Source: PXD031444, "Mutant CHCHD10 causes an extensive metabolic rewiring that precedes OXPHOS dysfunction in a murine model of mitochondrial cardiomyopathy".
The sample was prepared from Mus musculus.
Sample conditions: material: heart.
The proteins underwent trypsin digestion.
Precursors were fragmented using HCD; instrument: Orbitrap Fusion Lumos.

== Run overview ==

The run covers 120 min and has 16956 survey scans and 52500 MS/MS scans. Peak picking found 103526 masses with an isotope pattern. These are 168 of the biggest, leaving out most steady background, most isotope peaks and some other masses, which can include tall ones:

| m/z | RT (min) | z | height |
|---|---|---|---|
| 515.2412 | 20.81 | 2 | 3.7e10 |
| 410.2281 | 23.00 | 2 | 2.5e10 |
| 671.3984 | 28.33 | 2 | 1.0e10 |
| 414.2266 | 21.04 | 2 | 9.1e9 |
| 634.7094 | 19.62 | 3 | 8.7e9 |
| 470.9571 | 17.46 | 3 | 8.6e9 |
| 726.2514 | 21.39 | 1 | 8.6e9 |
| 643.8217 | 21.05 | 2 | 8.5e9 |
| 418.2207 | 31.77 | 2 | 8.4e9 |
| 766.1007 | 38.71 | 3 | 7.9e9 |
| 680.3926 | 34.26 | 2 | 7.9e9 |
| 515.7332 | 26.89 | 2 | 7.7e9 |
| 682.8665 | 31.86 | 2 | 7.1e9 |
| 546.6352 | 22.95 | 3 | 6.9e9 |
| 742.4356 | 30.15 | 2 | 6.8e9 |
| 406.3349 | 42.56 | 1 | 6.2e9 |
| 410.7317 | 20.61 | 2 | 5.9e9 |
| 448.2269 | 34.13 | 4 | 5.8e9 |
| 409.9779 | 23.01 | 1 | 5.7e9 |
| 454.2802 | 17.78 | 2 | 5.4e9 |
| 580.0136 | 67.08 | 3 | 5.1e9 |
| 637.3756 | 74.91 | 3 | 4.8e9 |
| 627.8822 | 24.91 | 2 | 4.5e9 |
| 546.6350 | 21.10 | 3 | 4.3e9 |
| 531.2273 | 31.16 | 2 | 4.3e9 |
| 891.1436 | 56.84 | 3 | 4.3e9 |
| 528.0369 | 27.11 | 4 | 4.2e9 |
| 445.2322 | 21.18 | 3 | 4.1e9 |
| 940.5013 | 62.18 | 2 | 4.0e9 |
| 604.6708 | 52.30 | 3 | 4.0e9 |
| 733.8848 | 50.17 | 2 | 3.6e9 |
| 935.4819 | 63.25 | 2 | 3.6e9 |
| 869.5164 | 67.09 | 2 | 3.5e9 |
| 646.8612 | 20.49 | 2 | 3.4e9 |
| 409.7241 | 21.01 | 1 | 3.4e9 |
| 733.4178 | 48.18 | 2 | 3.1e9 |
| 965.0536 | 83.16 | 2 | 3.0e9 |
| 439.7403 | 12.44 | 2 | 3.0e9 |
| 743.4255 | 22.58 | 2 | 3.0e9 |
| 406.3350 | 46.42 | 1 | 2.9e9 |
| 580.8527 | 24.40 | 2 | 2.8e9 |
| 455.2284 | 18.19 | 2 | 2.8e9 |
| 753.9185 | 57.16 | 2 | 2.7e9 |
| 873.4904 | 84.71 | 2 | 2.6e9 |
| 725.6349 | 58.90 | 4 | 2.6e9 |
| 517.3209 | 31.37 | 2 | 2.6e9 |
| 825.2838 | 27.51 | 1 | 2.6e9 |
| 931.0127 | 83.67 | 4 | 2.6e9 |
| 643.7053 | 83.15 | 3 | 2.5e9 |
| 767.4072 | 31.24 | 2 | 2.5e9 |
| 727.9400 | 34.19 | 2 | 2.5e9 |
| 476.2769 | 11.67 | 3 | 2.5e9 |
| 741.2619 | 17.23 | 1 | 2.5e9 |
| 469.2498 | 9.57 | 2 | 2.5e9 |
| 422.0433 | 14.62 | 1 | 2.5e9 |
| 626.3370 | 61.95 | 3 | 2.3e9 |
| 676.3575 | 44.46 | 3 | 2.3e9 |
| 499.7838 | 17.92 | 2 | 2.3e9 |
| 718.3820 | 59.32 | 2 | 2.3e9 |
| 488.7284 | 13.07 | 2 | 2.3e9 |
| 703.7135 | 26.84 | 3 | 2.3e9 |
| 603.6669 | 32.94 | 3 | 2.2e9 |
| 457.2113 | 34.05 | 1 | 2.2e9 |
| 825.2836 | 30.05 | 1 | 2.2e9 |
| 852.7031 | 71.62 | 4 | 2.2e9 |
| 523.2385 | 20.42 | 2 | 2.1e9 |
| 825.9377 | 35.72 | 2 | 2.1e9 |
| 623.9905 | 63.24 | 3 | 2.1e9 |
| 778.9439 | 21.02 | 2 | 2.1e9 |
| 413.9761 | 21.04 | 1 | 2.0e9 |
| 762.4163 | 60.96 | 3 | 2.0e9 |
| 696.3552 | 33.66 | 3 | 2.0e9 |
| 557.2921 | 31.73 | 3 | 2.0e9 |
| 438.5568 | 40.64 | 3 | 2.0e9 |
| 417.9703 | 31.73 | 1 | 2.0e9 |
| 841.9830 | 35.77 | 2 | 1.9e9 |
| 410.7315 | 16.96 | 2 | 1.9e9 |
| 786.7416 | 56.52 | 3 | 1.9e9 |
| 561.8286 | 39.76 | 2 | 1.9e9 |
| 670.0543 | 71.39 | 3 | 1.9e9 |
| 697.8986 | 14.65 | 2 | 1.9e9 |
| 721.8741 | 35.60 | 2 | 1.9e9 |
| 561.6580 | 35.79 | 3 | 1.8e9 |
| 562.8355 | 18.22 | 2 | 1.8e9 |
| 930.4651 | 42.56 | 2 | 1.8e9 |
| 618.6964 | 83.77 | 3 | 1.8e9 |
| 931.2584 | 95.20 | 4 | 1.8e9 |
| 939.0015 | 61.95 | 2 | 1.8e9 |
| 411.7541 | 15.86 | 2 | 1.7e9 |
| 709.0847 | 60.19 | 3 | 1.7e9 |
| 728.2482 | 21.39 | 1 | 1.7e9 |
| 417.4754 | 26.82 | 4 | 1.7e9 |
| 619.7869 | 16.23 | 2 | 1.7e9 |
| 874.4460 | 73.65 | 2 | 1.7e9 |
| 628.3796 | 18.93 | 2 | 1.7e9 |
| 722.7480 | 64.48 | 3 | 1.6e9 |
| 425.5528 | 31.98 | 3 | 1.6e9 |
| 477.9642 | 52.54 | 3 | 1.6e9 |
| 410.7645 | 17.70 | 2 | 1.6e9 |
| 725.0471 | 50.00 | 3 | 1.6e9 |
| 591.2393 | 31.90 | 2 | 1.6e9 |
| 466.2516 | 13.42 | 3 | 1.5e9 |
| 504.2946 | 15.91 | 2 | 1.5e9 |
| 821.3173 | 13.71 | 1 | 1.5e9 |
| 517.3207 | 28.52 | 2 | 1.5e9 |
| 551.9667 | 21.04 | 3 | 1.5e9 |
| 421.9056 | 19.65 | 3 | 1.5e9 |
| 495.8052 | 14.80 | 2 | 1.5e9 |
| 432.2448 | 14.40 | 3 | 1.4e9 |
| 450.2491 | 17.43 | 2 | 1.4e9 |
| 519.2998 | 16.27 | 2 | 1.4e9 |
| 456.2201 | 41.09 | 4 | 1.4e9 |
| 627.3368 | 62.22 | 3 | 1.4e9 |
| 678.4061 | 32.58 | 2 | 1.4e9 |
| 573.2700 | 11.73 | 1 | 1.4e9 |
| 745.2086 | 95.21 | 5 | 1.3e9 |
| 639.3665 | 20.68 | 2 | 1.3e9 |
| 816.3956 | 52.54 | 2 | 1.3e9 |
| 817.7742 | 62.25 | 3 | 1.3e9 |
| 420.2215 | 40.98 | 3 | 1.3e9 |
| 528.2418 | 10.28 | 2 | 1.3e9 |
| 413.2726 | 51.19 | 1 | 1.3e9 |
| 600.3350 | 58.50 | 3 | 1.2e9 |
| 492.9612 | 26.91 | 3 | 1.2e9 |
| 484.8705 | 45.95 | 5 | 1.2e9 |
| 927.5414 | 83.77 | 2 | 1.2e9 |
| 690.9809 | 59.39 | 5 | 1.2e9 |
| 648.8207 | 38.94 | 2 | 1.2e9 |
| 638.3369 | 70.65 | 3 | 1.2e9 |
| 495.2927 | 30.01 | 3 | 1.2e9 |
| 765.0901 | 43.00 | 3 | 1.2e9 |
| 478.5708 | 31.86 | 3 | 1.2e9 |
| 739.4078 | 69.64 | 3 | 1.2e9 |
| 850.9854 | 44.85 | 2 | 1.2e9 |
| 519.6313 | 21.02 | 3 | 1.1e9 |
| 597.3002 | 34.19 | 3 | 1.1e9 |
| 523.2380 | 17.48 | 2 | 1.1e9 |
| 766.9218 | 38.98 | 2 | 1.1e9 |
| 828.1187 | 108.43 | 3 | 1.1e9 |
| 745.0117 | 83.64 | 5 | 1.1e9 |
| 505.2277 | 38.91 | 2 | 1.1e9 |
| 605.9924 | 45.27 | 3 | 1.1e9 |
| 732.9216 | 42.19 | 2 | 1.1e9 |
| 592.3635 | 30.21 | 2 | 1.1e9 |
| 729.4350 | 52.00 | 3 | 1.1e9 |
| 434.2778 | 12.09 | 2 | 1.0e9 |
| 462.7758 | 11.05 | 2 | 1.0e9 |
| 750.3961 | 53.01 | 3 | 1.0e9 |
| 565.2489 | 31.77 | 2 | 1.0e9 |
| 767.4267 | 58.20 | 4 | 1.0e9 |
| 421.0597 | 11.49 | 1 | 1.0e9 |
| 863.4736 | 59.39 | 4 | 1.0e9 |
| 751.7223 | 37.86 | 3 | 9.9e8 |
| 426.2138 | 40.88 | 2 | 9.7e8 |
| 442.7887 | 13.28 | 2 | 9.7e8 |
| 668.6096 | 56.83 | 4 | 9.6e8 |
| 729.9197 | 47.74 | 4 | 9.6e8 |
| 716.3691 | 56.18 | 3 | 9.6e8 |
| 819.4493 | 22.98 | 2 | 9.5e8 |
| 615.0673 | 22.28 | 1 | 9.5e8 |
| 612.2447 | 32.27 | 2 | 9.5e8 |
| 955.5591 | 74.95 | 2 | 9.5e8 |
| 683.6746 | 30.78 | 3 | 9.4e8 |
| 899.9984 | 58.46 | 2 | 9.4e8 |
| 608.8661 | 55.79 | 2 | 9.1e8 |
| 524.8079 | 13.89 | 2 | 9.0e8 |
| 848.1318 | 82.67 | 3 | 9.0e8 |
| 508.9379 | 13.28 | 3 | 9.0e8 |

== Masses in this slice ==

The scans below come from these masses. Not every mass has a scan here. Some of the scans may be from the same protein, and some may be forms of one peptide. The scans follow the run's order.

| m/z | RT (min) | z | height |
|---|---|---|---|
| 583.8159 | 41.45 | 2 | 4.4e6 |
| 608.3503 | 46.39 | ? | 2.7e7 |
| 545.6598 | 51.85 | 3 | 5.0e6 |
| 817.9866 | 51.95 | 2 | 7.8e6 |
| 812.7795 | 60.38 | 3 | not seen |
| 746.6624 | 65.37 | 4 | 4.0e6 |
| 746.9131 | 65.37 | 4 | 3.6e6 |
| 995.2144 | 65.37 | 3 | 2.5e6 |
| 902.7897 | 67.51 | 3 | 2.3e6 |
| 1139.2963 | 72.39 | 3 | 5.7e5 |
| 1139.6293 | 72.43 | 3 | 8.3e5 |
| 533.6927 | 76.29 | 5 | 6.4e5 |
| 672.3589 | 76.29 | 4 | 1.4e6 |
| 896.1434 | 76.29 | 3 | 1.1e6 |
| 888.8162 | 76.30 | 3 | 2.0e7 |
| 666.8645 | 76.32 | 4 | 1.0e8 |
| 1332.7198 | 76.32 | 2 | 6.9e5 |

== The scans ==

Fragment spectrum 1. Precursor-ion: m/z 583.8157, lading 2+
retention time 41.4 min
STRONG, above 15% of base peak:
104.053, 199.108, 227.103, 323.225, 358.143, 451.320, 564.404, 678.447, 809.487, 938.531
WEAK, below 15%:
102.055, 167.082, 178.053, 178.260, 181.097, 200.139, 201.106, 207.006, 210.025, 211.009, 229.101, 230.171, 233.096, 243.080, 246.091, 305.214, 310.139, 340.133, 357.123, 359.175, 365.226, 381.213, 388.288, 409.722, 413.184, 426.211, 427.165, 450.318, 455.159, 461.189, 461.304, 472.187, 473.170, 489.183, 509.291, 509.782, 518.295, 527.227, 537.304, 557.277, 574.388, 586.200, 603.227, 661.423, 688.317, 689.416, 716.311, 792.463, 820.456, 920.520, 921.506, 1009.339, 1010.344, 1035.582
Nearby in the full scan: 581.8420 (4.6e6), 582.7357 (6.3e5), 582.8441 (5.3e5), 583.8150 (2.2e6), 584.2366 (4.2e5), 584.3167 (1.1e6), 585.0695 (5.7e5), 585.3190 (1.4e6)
Identified fragments:
102.055: imm. E
104.053: imm. M
199.108: PE-CO internal
201.106: a2
227.103: PE internal
229.101: b2
246.091: MN internal
305.214: cleaved tag
340.133: b3-H2O
358.143: b3
359.175: MNI internal
451.320: y1
461.189: a4
472.187: PEMN internal
489.183: b4
509.291: y6-H2O^2
509.782: y6-NH3^2
518.295: y6^2
564.404: y2
586.200: b5-NH3
603.227: b5
661.423: y3-NH3
678.447: y3
688.317: a6
716.311: b6
792.463: y4-NH3
809.487: y4
920.520: y5-H2O
921.506: y5-NH3
938.531: y5
1035.582: y6
Shortlist: {"MPEMNIK[+304.2071]": 0.99}
From: AHNAK nucleoprotein (Ahnak, E9Q616)

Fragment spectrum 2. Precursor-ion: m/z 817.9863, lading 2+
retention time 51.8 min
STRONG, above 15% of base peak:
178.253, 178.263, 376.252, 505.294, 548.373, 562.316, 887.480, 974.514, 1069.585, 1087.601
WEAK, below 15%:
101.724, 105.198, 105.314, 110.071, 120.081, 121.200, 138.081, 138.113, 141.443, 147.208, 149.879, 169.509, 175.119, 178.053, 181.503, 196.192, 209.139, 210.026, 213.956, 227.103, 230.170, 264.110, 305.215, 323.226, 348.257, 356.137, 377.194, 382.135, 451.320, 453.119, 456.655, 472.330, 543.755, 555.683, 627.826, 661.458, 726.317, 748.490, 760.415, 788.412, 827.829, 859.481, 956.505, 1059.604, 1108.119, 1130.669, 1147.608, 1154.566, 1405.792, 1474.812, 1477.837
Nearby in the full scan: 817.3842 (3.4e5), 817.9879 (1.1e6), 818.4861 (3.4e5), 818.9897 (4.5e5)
Identified fragments:
227.103: PE internal
305.215: cleaved tag
348.257: a1
376.252: b1
451.320: y1
505.294: b2
548.373: y2
562.316: b3
661.458: y3
748.490: y4
760.415: a5
788.412: b5
859.481: a6
887.480: b6
956.505: b7-H2O
974.514: b7
1059.604: a8
1069.585: b8-H2O
1087.601: b8
1130.669: y8
Shortlist: {"[+304.2071]-AEGPEVSLPK[+304.2071]": 0.99}
From: AHNAK nucleoprotein (Ahnak, E9Q616)

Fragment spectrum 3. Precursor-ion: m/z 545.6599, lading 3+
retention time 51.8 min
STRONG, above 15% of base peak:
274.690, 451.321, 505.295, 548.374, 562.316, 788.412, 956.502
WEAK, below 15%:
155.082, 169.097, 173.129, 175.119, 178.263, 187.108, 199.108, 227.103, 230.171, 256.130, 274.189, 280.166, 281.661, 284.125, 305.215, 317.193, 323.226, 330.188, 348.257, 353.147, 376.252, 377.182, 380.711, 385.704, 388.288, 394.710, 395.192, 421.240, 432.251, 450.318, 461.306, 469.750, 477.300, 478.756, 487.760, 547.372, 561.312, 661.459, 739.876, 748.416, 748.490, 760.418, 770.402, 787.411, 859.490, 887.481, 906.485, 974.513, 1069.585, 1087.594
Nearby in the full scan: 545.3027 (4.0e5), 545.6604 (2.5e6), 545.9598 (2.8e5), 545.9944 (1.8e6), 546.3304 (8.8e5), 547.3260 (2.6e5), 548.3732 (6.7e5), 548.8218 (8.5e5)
The same neutral mass as scan 2, at another charge and at about the same time. The peaks in common include scan 2's b5, b6, b7, b8, y1, y2, y3 and y4.
Identified fragments:
155.082: GP internal
169.097: VS-H2O internal
187.108: VS internal
199.108: PE-CO internal
227.103: PE internal
274.690: y2^2
284.125: EGP internal
305.215: cleaved tag
348.257: a1
376.252: b1
451.321: y1
477.300: a2
505.295: b2
548.374: y2
562.316: b3
661.459: y3
748.490: y4
760.418: a5
770.402: b5-H2O
788.412: b5
859.490: a6
887.481: b6
956.502: b7-H2O
974.513: b7
1069.585: b8-H2O
1087.594: b8
Shortlist: {"[+304.2071]-AEGPEVSLPK[+304.2071]": 0.99}
From: AHNAK nucleoprotein (Ahnak, E9Q616)

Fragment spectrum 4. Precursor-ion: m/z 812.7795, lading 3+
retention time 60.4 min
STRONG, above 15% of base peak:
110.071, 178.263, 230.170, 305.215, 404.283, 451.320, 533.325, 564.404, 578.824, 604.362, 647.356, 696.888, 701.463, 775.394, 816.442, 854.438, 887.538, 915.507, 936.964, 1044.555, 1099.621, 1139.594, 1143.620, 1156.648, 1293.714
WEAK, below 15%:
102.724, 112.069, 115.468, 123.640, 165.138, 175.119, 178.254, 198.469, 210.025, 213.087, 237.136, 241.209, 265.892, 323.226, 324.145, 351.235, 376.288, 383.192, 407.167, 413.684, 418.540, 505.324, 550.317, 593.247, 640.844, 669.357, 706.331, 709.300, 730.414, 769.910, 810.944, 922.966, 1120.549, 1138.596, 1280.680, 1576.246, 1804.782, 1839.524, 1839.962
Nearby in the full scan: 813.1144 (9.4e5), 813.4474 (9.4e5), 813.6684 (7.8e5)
Identified fragments:
110.071: imm. H
213.087: PD internal
237.136: VH internal
305.215: cleaved tag
324.145: WH internal
351.235: y3^2
376.288: a1
383.192: APDV internal
404.283: b1
407.167: HGPD internal
451.320: y1
533.325: b2
550.317: y6^2
564.404: y2
578.824: y7^2
604.362: b3
640.844: b9^2
647.356: y8^2
669.357: b10^2
696.888: y9^2
701.463: y3
775.394: b12^2
810.944: y11^2
816.442: b5
887.538: y4
915.507: b6
936.964: b14^2
1044.555: b7
1099.621: y6
1143.620: b8
1156.648: y7
1280.680: b9
Shortlist: {"[+304.2071]-VEAPDVEVHGPDWHLK[+304.2071]": 0.99}
From: AHNAK nucleoprotein (Ahnak, E9Q616)

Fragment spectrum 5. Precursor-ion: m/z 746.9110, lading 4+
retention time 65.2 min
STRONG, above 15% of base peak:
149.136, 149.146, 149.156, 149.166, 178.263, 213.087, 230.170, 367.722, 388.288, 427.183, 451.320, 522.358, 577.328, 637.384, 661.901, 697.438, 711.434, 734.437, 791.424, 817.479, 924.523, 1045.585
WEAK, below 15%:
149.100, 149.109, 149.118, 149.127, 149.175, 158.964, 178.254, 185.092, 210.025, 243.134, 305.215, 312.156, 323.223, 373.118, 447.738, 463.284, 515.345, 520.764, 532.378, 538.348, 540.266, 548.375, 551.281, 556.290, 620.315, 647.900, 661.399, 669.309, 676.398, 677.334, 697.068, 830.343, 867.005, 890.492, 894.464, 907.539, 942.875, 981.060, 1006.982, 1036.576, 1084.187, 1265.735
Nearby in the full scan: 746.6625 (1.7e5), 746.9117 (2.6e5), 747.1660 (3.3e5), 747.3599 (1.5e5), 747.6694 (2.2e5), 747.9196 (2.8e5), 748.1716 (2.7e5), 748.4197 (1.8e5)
Identified fragments:
185.092: PD-CO internal
213.087: PD internal
243.134: LE internal
305.215: cleaved tag
312.156: VPD internal
367.722: y4^2
373.118: C[+57.0215]PD internal
427.183: PDVD internal
447.738: y5^2
451.320: y1
463.284: b2
522.358: y2
532.378: VK[+304.2071] internal
540.266: PDVDL internal
577.328: b3
637.384: y3
661.901: b7^2
669.309: PDVDLE internal
676.398: b4
711.434: b8^2
734.437: y4
791.424: b5
817.479: b10^2
867.005: b11^2
890.492: b6
894.464: y5
924.523: b12^2
981.060: b13^2
1036.576: b14-H2O^2
1045.585: b14^2
Shortlist: {"[+304.2071]-GTNVDVK[+304.2071]VPDVDLEC[+57.0215]PDAK[+304.2071] with an M+1 precursor": 0.99}
From: AHNAK nucleoprotein (Ahnak, E9Q616)

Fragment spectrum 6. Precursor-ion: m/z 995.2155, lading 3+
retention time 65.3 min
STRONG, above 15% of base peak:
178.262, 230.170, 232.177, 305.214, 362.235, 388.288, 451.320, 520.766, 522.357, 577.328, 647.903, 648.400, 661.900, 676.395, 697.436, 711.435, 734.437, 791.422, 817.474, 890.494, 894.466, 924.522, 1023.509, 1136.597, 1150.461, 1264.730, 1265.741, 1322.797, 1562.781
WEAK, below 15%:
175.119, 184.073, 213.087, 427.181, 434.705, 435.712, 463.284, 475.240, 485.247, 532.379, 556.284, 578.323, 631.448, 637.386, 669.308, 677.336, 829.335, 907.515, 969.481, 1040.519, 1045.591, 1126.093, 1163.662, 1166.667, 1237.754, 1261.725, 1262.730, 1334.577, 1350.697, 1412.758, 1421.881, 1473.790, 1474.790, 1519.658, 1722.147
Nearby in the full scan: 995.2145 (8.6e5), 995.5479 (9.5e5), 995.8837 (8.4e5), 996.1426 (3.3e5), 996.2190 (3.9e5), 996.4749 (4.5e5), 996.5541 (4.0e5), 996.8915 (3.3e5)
Identified fragments:
213.087: PD internal
305.214: cleaved tag
362.235: b1
427.181: PDVD internal
451.320: y1
463.284: b2
522.357: y2
532.379: VK[+304.2071] internal
577.328: b3
631.448: VK[+304.2071]V internal
637.386: y3
648.400: a4
661.900: b7^2
669.308: PDVDLE internal
676.395: b4
711.435: b8^2
734.437: y4
791.422: b5
817.474: b10^2
890.494: b6
894.466: y5
924.522: b12^2
1023.509: y6
1045.591: b14^2
1136.597: y7
1322.797: b7
1350.697: y9
1562.781: y11
Shortlist: {"[+304.2071]-GTNVDVK[+304.2071]VPDVDLEC[+57.0215]PDAK[+304.2071]": 0.99}
From: AHNAK nucleoprotein (Ahnak, E9Q616)

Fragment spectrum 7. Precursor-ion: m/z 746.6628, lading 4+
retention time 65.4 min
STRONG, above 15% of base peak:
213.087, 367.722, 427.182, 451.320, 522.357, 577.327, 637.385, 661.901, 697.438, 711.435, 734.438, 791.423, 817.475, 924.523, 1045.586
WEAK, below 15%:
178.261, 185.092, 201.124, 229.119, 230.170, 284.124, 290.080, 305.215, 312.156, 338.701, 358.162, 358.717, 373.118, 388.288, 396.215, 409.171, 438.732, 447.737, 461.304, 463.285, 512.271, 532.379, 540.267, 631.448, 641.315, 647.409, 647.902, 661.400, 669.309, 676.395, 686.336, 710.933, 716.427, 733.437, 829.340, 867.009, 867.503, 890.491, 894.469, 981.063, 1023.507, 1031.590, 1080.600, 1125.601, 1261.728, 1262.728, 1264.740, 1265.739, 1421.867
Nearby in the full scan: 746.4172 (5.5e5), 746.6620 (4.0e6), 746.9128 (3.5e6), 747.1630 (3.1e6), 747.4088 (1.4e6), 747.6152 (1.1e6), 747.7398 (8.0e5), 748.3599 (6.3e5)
Same neutral mass as scan 6, in a different charge state and at about the same time. Recurring here: scan 6's b12^2, b14^2, y1, y2, y3, y4, y5 and y6.
Identified fragments:
185.092: PD-CO internal
201.124: DL-CO internal
213.087: PD internal
229.119: DL internal
284.124: PDA internal
290.080: EC[+57.0215] internal
305.215: cleaved tag
312.156: VPD internal
358.162: DLE internal
358.717: y4-H2O^2
367.722: y4^2
373.118: C[+57.0215]PD internal
427.182: PDVD internal
438.732: y5-H2O^2
447.737: y5^2
451.320: y1
463.285: b2
522.357: y2
532.379: VK[+304.2071] internal
540.267: PDVDL internal
577.327: b3
631.448: VK[+304.2071]V internal
637.385: y3
647.409: DVK[+304.2071] internal
661.901: b7^2
669.309: PDVDLE internal
676.395: b4
711.435: b8^2
716.427: y4-H2O
734.438: y4
791.423: b5
817.475: b10^2
867.009: b11^2
867.503: b11^2+i
890.491: b6
894.469: y5
924.523: b12^2
981.063: b13^2
1023.507: y6
1045.586: b14^2
1125.601: b15^2
1421.867: b8
Shortlist: {"[+304.2071]-GTNVDVK[+304.2071]VPDVDLEC[+57.0215]PDAK[+304.2071]": 0.99}
From: AHNAK nucleoprotein (Ahnak, E9Q616)

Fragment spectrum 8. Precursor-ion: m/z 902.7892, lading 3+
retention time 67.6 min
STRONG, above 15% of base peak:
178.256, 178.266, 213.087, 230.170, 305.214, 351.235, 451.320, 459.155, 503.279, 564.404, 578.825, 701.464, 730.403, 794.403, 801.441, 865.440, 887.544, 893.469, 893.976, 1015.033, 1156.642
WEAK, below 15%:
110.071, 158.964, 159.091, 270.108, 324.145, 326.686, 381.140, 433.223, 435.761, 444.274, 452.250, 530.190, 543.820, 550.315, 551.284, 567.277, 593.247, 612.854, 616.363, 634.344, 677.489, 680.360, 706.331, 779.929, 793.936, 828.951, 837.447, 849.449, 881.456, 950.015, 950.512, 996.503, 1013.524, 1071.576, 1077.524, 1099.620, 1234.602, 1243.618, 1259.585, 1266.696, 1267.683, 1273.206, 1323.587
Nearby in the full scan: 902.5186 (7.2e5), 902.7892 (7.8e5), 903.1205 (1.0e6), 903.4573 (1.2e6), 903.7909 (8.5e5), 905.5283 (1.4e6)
Identified fragments:
110.071: imm. H
159.091: imm. W
213.087: PD internal
270.108: GPD internal
305.214: cleaved tag
324.145: WH internal
351.235: y3^2
435.761: y4-NH3^2
444.274: y4^2
451.320: y1
452.250: b1
459.155: PDMD internal
503.279: b2-CH4SO
550.315: y6^2
564.404: y2
567.277: b2
578.825: y7^2
616.363: b3-CH4SO
634.344: y8-NH3^2
680.360: b3
701.464: y3
730.403: b4-CH4SO
794.403: b4
801.441: b5-CH4SO
837.447: a5
865.440: b5
881.456: precursor-CH4SO^3
887.544: y4
1013.524: b7-CH4SO
1077.524: b7
1099.620: y6
1156.642: y7
1259.585: b9-CH4SO
1266.696: y8-H2O
1267.683: y8-NH3
1323.587: b9
Shortlist: {"[+304.2071]-M[+15.9949]DINAPDMDVQGPDWHLK[+304.2071]": 0.99}
From: AHNAK nucleoprotein (Ahnak, E9Q616)

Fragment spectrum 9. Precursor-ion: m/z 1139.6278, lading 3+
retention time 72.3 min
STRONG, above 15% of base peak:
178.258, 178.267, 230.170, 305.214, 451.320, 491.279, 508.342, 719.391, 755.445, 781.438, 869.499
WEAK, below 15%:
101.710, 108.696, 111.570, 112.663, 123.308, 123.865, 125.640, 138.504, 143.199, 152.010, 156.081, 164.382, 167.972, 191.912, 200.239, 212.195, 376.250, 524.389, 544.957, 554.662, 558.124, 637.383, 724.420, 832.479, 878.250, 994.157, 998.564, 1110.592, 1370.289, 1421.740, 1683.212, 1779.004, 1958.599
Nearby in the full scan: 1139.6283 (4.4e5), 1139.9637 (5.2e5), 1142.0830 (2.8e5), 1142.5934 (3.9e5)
Identified fragments:
305.214: cleaved tag
376.250: b1
451.320: y1
491.279: b2
508.342: y2
637.383: y3
719.391: b4
724.420: y4
755.445: b9^2
781.438: y5
832.479: b5
869.499: b11^2
1110.592: y8
1421.740: y11
Shortlist: {"[+304.2071]-ADLDISGTK[+304.2071]VEVSAPDVSIEGSEGK[+304.2071] with an M+1 precursor": 0.99}
From: AHNAK nucleoprotein (Ahnak, E9Q616)

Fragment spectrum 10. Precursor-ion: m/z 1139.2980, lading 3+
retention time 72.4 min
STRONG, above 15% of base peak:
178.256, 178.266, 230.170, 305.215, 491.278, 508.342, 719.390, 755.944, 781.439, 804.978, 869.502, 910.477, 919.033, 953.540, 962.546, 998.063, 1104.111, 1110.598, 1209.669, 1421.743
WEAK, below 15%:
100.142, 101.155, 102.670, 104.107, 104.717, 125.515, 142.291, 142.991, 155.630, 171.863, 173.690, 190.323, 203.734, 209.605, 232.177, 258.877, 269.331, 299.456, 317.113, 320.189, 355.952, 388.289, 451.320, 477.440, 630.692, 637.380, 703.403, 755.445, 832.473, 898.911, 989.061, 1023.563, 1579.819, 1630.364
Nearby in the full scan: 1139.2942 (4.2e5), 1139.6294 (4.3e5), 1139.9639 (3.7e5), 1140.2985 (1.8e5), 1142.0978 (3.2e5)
Identified fragments:
305.215: cleaved tag
451.320: y1
491.278: b2
508.342: y2
637.380: y3
719.390: b4
755.445: b9^2
781.439: y5
804.978: b10^2
832.473: b5
869.502: b11^2
910.477: y6
919.033: b12^2
953.540: b13-H2O^2
962.546: b13^2
989.061: b14-H2O^2
998.063: b14^2
1023.563: y7
1104.111: b16^2
1110.598: y8
1209.669: y9
1421.743: y11
1579.819: y13
Shortlist: {"[+304.2071]-ADLDISGTK[+304.2071]VEVSAPDVSIEGSEGK[+304.2071]": 0.99}
From: AHNAK nucleoprotein (Ahnak, E9Q616)

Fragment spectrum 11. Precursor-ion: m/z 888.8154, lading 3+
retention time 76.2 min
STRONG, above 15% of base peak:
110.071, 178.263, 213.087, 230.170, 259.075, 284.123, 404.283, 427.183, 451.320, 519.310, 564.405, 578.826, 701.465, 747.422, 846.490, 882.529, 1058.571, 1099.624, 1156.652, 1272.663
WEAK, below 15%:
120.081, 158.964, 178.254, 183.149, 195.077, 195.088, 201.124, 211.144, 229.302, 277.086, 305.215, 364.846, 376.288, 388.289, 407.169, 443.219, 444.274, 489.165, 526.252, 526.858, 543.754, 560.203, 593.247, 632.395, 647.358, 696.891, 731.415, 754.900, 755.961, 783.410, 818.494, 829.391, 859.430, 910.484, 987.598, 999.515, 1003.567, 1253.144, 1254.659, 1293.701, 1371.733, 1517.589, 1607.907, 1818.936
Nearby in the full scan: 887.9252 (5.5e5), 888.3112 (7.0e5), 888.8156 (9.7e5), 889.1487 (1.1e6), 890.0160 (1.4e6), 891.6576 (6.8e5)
Identified fragments:
110.071: imm. H
195.088: HG internal
213.087: PD internal
305.215: cleaved tag
376.288: a1
404.283: b1
407.169: HGPD internal
427.183: DVPD internal
444.274: y4^2
451.320: y1
519.310: b2
526.252: PDVDV internal
564.405: y2
578.826: y7^2
632.395: b3
647.358: y8^2
696.891: y9^2
701.465: y3
747.422: b4
754.900: b11^2
783.410: b12^2
818.494: a5
846.490: b5
1058.571: b7
1099.624: y6
1156.652: y7
1254.659: b9-H2O
1272.663: b9
1293.701: y8
1371.733: b10
1818.936: y13
Shortlist: {"[+304.2071]-VDIDVPDVDVHGPDWHLK[+304.2071]": 0.99}
From: AHNAK nucleoprotein (Ahnak, E9Q616)

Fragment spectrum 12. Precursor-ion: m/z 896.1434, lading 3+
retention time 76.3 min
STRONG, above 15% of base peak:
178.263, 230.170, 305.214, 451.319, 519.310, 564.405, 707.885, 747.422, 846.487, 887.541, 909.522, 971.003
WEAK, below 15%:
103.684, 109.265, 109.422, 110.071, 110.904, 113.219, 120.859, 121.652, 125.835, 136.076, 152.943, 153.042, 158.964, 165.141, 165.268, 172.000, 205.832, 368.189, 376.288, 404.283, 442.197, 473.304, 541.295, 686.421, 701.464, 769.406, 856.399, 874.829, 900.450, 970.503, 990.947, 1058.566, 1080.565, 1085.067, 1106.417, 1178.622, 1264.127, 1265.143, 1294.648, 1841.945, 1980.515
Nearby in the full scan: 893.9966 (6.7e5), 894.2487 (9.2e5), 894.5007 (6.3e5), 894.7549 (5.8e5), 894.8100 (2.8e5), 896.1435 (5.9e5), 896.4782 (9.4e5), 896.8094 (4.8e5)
Compared with scan 11, this peptide measures about 21.98 Da heavier. Recurring here: that scan's b1, b2, b4, b5, b7, y1, y2 and y3. Moved by the same mass, divided by the ion's charge: scan 11's y7 to 1178.622, y9^2 to 707.885.
Identified fragments:
110.071: imm. H
305.214: cleaved tag
376.288: a1
404.283: b1
451.319: y1
519.310: b2
564.405: y2
701.464: y3
707.885: y9^2
747.422: b4
846.487: b5
887.541: y4
900.450: b14^2
970.503: y14^2
971.003: y14^2+i
1058.566: b7
1178.622: y7
Shortlist: {"[+304.2071]-VDIDVPDVDVHGPDWHLK[+304.2071] + a sodium ion in place of a proton (+21.982 Da) (site open)": 0.90}
From: AHNAK nucleoprotein (Ahnak, E9Q616)

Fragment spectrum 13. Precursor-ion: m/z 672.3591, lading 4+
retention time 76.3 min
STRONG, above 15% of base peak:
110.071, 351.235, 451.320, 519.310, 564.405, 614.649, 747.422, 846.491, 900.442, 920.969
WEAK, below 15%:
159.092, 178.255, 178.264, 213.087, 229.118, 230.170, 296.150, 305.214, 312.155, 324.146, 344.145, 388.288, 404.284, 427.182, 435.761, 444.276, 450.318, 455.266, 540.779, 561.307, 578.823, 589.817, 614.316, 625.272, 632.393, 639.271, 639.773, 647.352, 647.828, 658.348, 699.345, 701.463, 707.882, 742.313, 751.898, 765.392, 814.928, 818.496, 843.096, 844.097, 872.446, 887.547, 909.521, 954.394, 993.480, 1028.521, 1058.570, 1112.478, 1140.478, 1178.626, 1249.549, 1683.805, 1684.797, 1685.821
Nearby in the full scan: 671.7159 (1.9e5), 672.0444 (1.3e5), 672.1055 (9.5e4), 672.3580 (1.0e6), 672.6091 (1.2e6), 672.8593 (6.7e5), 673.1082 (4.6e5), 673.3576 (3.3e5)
The same neutral mass as scan 12, in a different charge state and at about the same time. Recurring here: that scan's b7, b14^2, y1, y2, y3, y4, y7 and y9^2.
Identified fragments:
110.071: imm. H
159.092: imm. W
213.087: PD internal
229.118: DI internal
296.150: WH-CO internal
305.214: cleaved tag
312.155: DVP internal
324.146: WH internal
344.145: DID internal
351.235: y3^2
404.284: b1
427.182: DVPD internal
435.761: y4-NH3^2
444.276: y4^2
451.320: y1
519.310: b2
561.307: y6^2
564.405: y2
589.817: y7^2
614.316: y13^3
614.649: y13^3+i
632.393: b3
658.348: y8^2
701.463: y3
707.882: y9^2
747.422: b4
765.392: y10^2
814.928: y11^2
818.496: a5
846.491: b5
872.446: y12^2
887.547: y4
900.442: b14^2
920.969: y13^2
993.480: b15^2
1058.570: b7
1178.626: y7
Shortlist: {"[+304.2071]-VDIDVPDVDVHGPDWHLK[+304.2071] + a sodium ion in place of a proton (+21.982 Da) (site open)": 0.90}
From: AHNAK nucleoprotein (Ahnak, E9Q616)

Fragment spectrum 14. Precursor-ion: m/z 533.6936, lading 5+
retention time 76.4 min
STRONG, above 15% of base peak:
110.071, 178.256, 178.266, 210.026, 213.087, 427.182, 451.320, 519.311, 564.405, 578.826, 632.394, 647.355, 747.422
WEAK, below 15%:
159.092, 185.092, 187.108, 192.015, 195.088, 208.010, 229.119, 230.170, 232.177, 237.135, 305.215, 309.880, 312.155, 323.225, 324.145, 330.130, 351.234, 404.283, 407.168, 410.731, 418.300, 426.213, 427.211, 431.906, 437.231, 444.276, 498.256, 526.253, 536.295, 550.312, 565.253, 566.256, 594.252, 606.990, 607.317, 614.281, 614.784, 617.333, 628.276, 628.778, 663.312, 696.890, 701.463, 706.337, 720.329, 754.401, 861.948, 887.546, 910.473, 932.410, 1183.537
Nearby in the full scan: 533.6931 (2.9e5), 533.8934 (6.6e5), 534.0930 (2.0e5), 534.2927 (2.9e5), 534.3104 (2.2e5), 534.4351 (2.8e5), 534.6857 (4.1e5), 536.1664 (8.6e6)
The same neutral mass as scan 11, at another charge and at about the same time. The peaks in common include that scan's b4, y1, y2, y3, y4^2, y7^2, y8^2 and y9^2.
Identified fragments:
110.071: imm. H
159.092: imm. W
185.092: PD-CO internal
195.088: HG internal
213.087: PD internal
229.119: DI internal
237.135: VH internal
305.215: cleaved tag
312.155: DVP internal
324.145: WH internal
330.130: DVD internal
351.234: y3^2
404.283: b1
407.168: HGPD internal
427.182: DVPD internal
431.906: y8^3
437.231: WHL internal
444.276: y4^2
451.320: y1
519.311: b2
526.253: PDVDV internal
536.295: y11^3
550.312: y6^2
564.405: y2
578.826: y7^2
606.990: y13^3
632.394: b3
647.355: y8^2
663.312: PDVDVH internal
696.890: y9^2
701.463: y3
747.422: b4
754.401: y10^2
887.546: y4
Shortlist: {"[+304.2071]-VDIDVPDVDVHGPDWHLK[+304.2071]": 0.99}
From: AHNAK nucleoprotein (Ahnak, E9Q616)

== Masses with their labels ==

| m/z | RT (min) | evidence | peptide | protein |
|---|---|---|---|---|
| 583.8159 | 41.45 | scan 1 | MPEMNIK[+304.2071] | Ahnak |
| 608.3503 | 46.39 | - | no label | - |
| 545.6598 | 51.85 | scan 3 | [+304.2071]-AEGPEVSLPK[+304.2071] | Ahnak |
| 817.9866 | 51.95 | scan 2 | [+304.2071]-AEGPEVSLPK[+304.2071] | Ahnak |
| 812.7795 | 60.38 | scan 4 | [+304.2071]-VEAPDVEVHGPDWHLK[+304.2071] | Ahnak |
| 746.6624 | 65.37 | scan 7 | [+304.2071]-GTNVDVK[+304.2071]VPDVDLEC[+57.0215]PDAK[+304.2071] | Ahnak |
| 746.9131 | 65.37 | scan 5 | [+304.2071]-GTNVDVK[+304.2071]VPDVDLEC[+57.0215]PDAK[+304.2071] with an M+1 precursor | Ahnak |
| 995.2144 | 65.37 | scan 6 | [+304.2071]-GTNVDVK[+304.2071]VPDVDLEC[+57.0215]PDAK[+304.2071] | Ahnak |
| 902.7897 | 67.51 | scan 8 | [+304.2071]-M[+15.9949]DINAPDMDVQGPDWHLK[+304.2071] | Ahnak |
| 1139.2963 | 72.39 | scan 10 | [+304.2071]-ADLDISGTK[+304.2071]VEVSAPDVSIEGSEGK[+304.2071] | Ahnak |
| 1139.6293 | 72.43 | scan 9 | [+304.2071]-ADLDISGTK[+304.2071]VEVSAPDVSIEGSEGK[+304.2071] with an M+1 precursor | Ahnak |
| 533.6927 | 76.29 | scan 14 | [+304.2071]-VDIDVPDVDVHGPDWHLK[+304.2071] | Ahnak |
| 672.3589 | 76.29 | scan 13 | [+304.2071]-VDIDVPDVDVHGPDWHLK[+304.2071] with a sodium ion in place of a proton (+21.982 Da) (unlocalised) | Ahnak |
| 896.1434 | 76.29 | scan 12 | [+304.2071]-VDIDVPDVDVHGPDWHLK[+304.2071], carrying a sodium ion in place of a proton (+21.982 Da) at an undetermined site | Ahnak |
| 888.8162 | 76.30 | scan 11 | [+304.2071]-VDIDVPDVDVHGPDWHLK[+304.2071] | Ahnak |
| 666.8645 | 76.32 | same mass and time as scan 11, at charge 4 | [+304.2071]-VDIDVPDVDVHGPDWHLK[+304.2071] | Ahnak |
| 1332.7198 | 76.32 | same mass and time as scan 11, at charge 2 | [+304.2071]-VDIDVPDVDVHGPDWHLK[+304.2071] | Ahnak |

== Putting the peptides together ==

- Scans 1, 2, 3, 4, 5, 6, 7, 8, 9, 10, 11, 12, 13 and 14: 7 peptides of AHNAK nucleoprotein (Ahnak, E9Q616). These scans cover residues 775-799, 935-941, 1268-1277, 1359-1376, 1613-1628, 1931-1949 and 2606-2623 of its 5656 residues.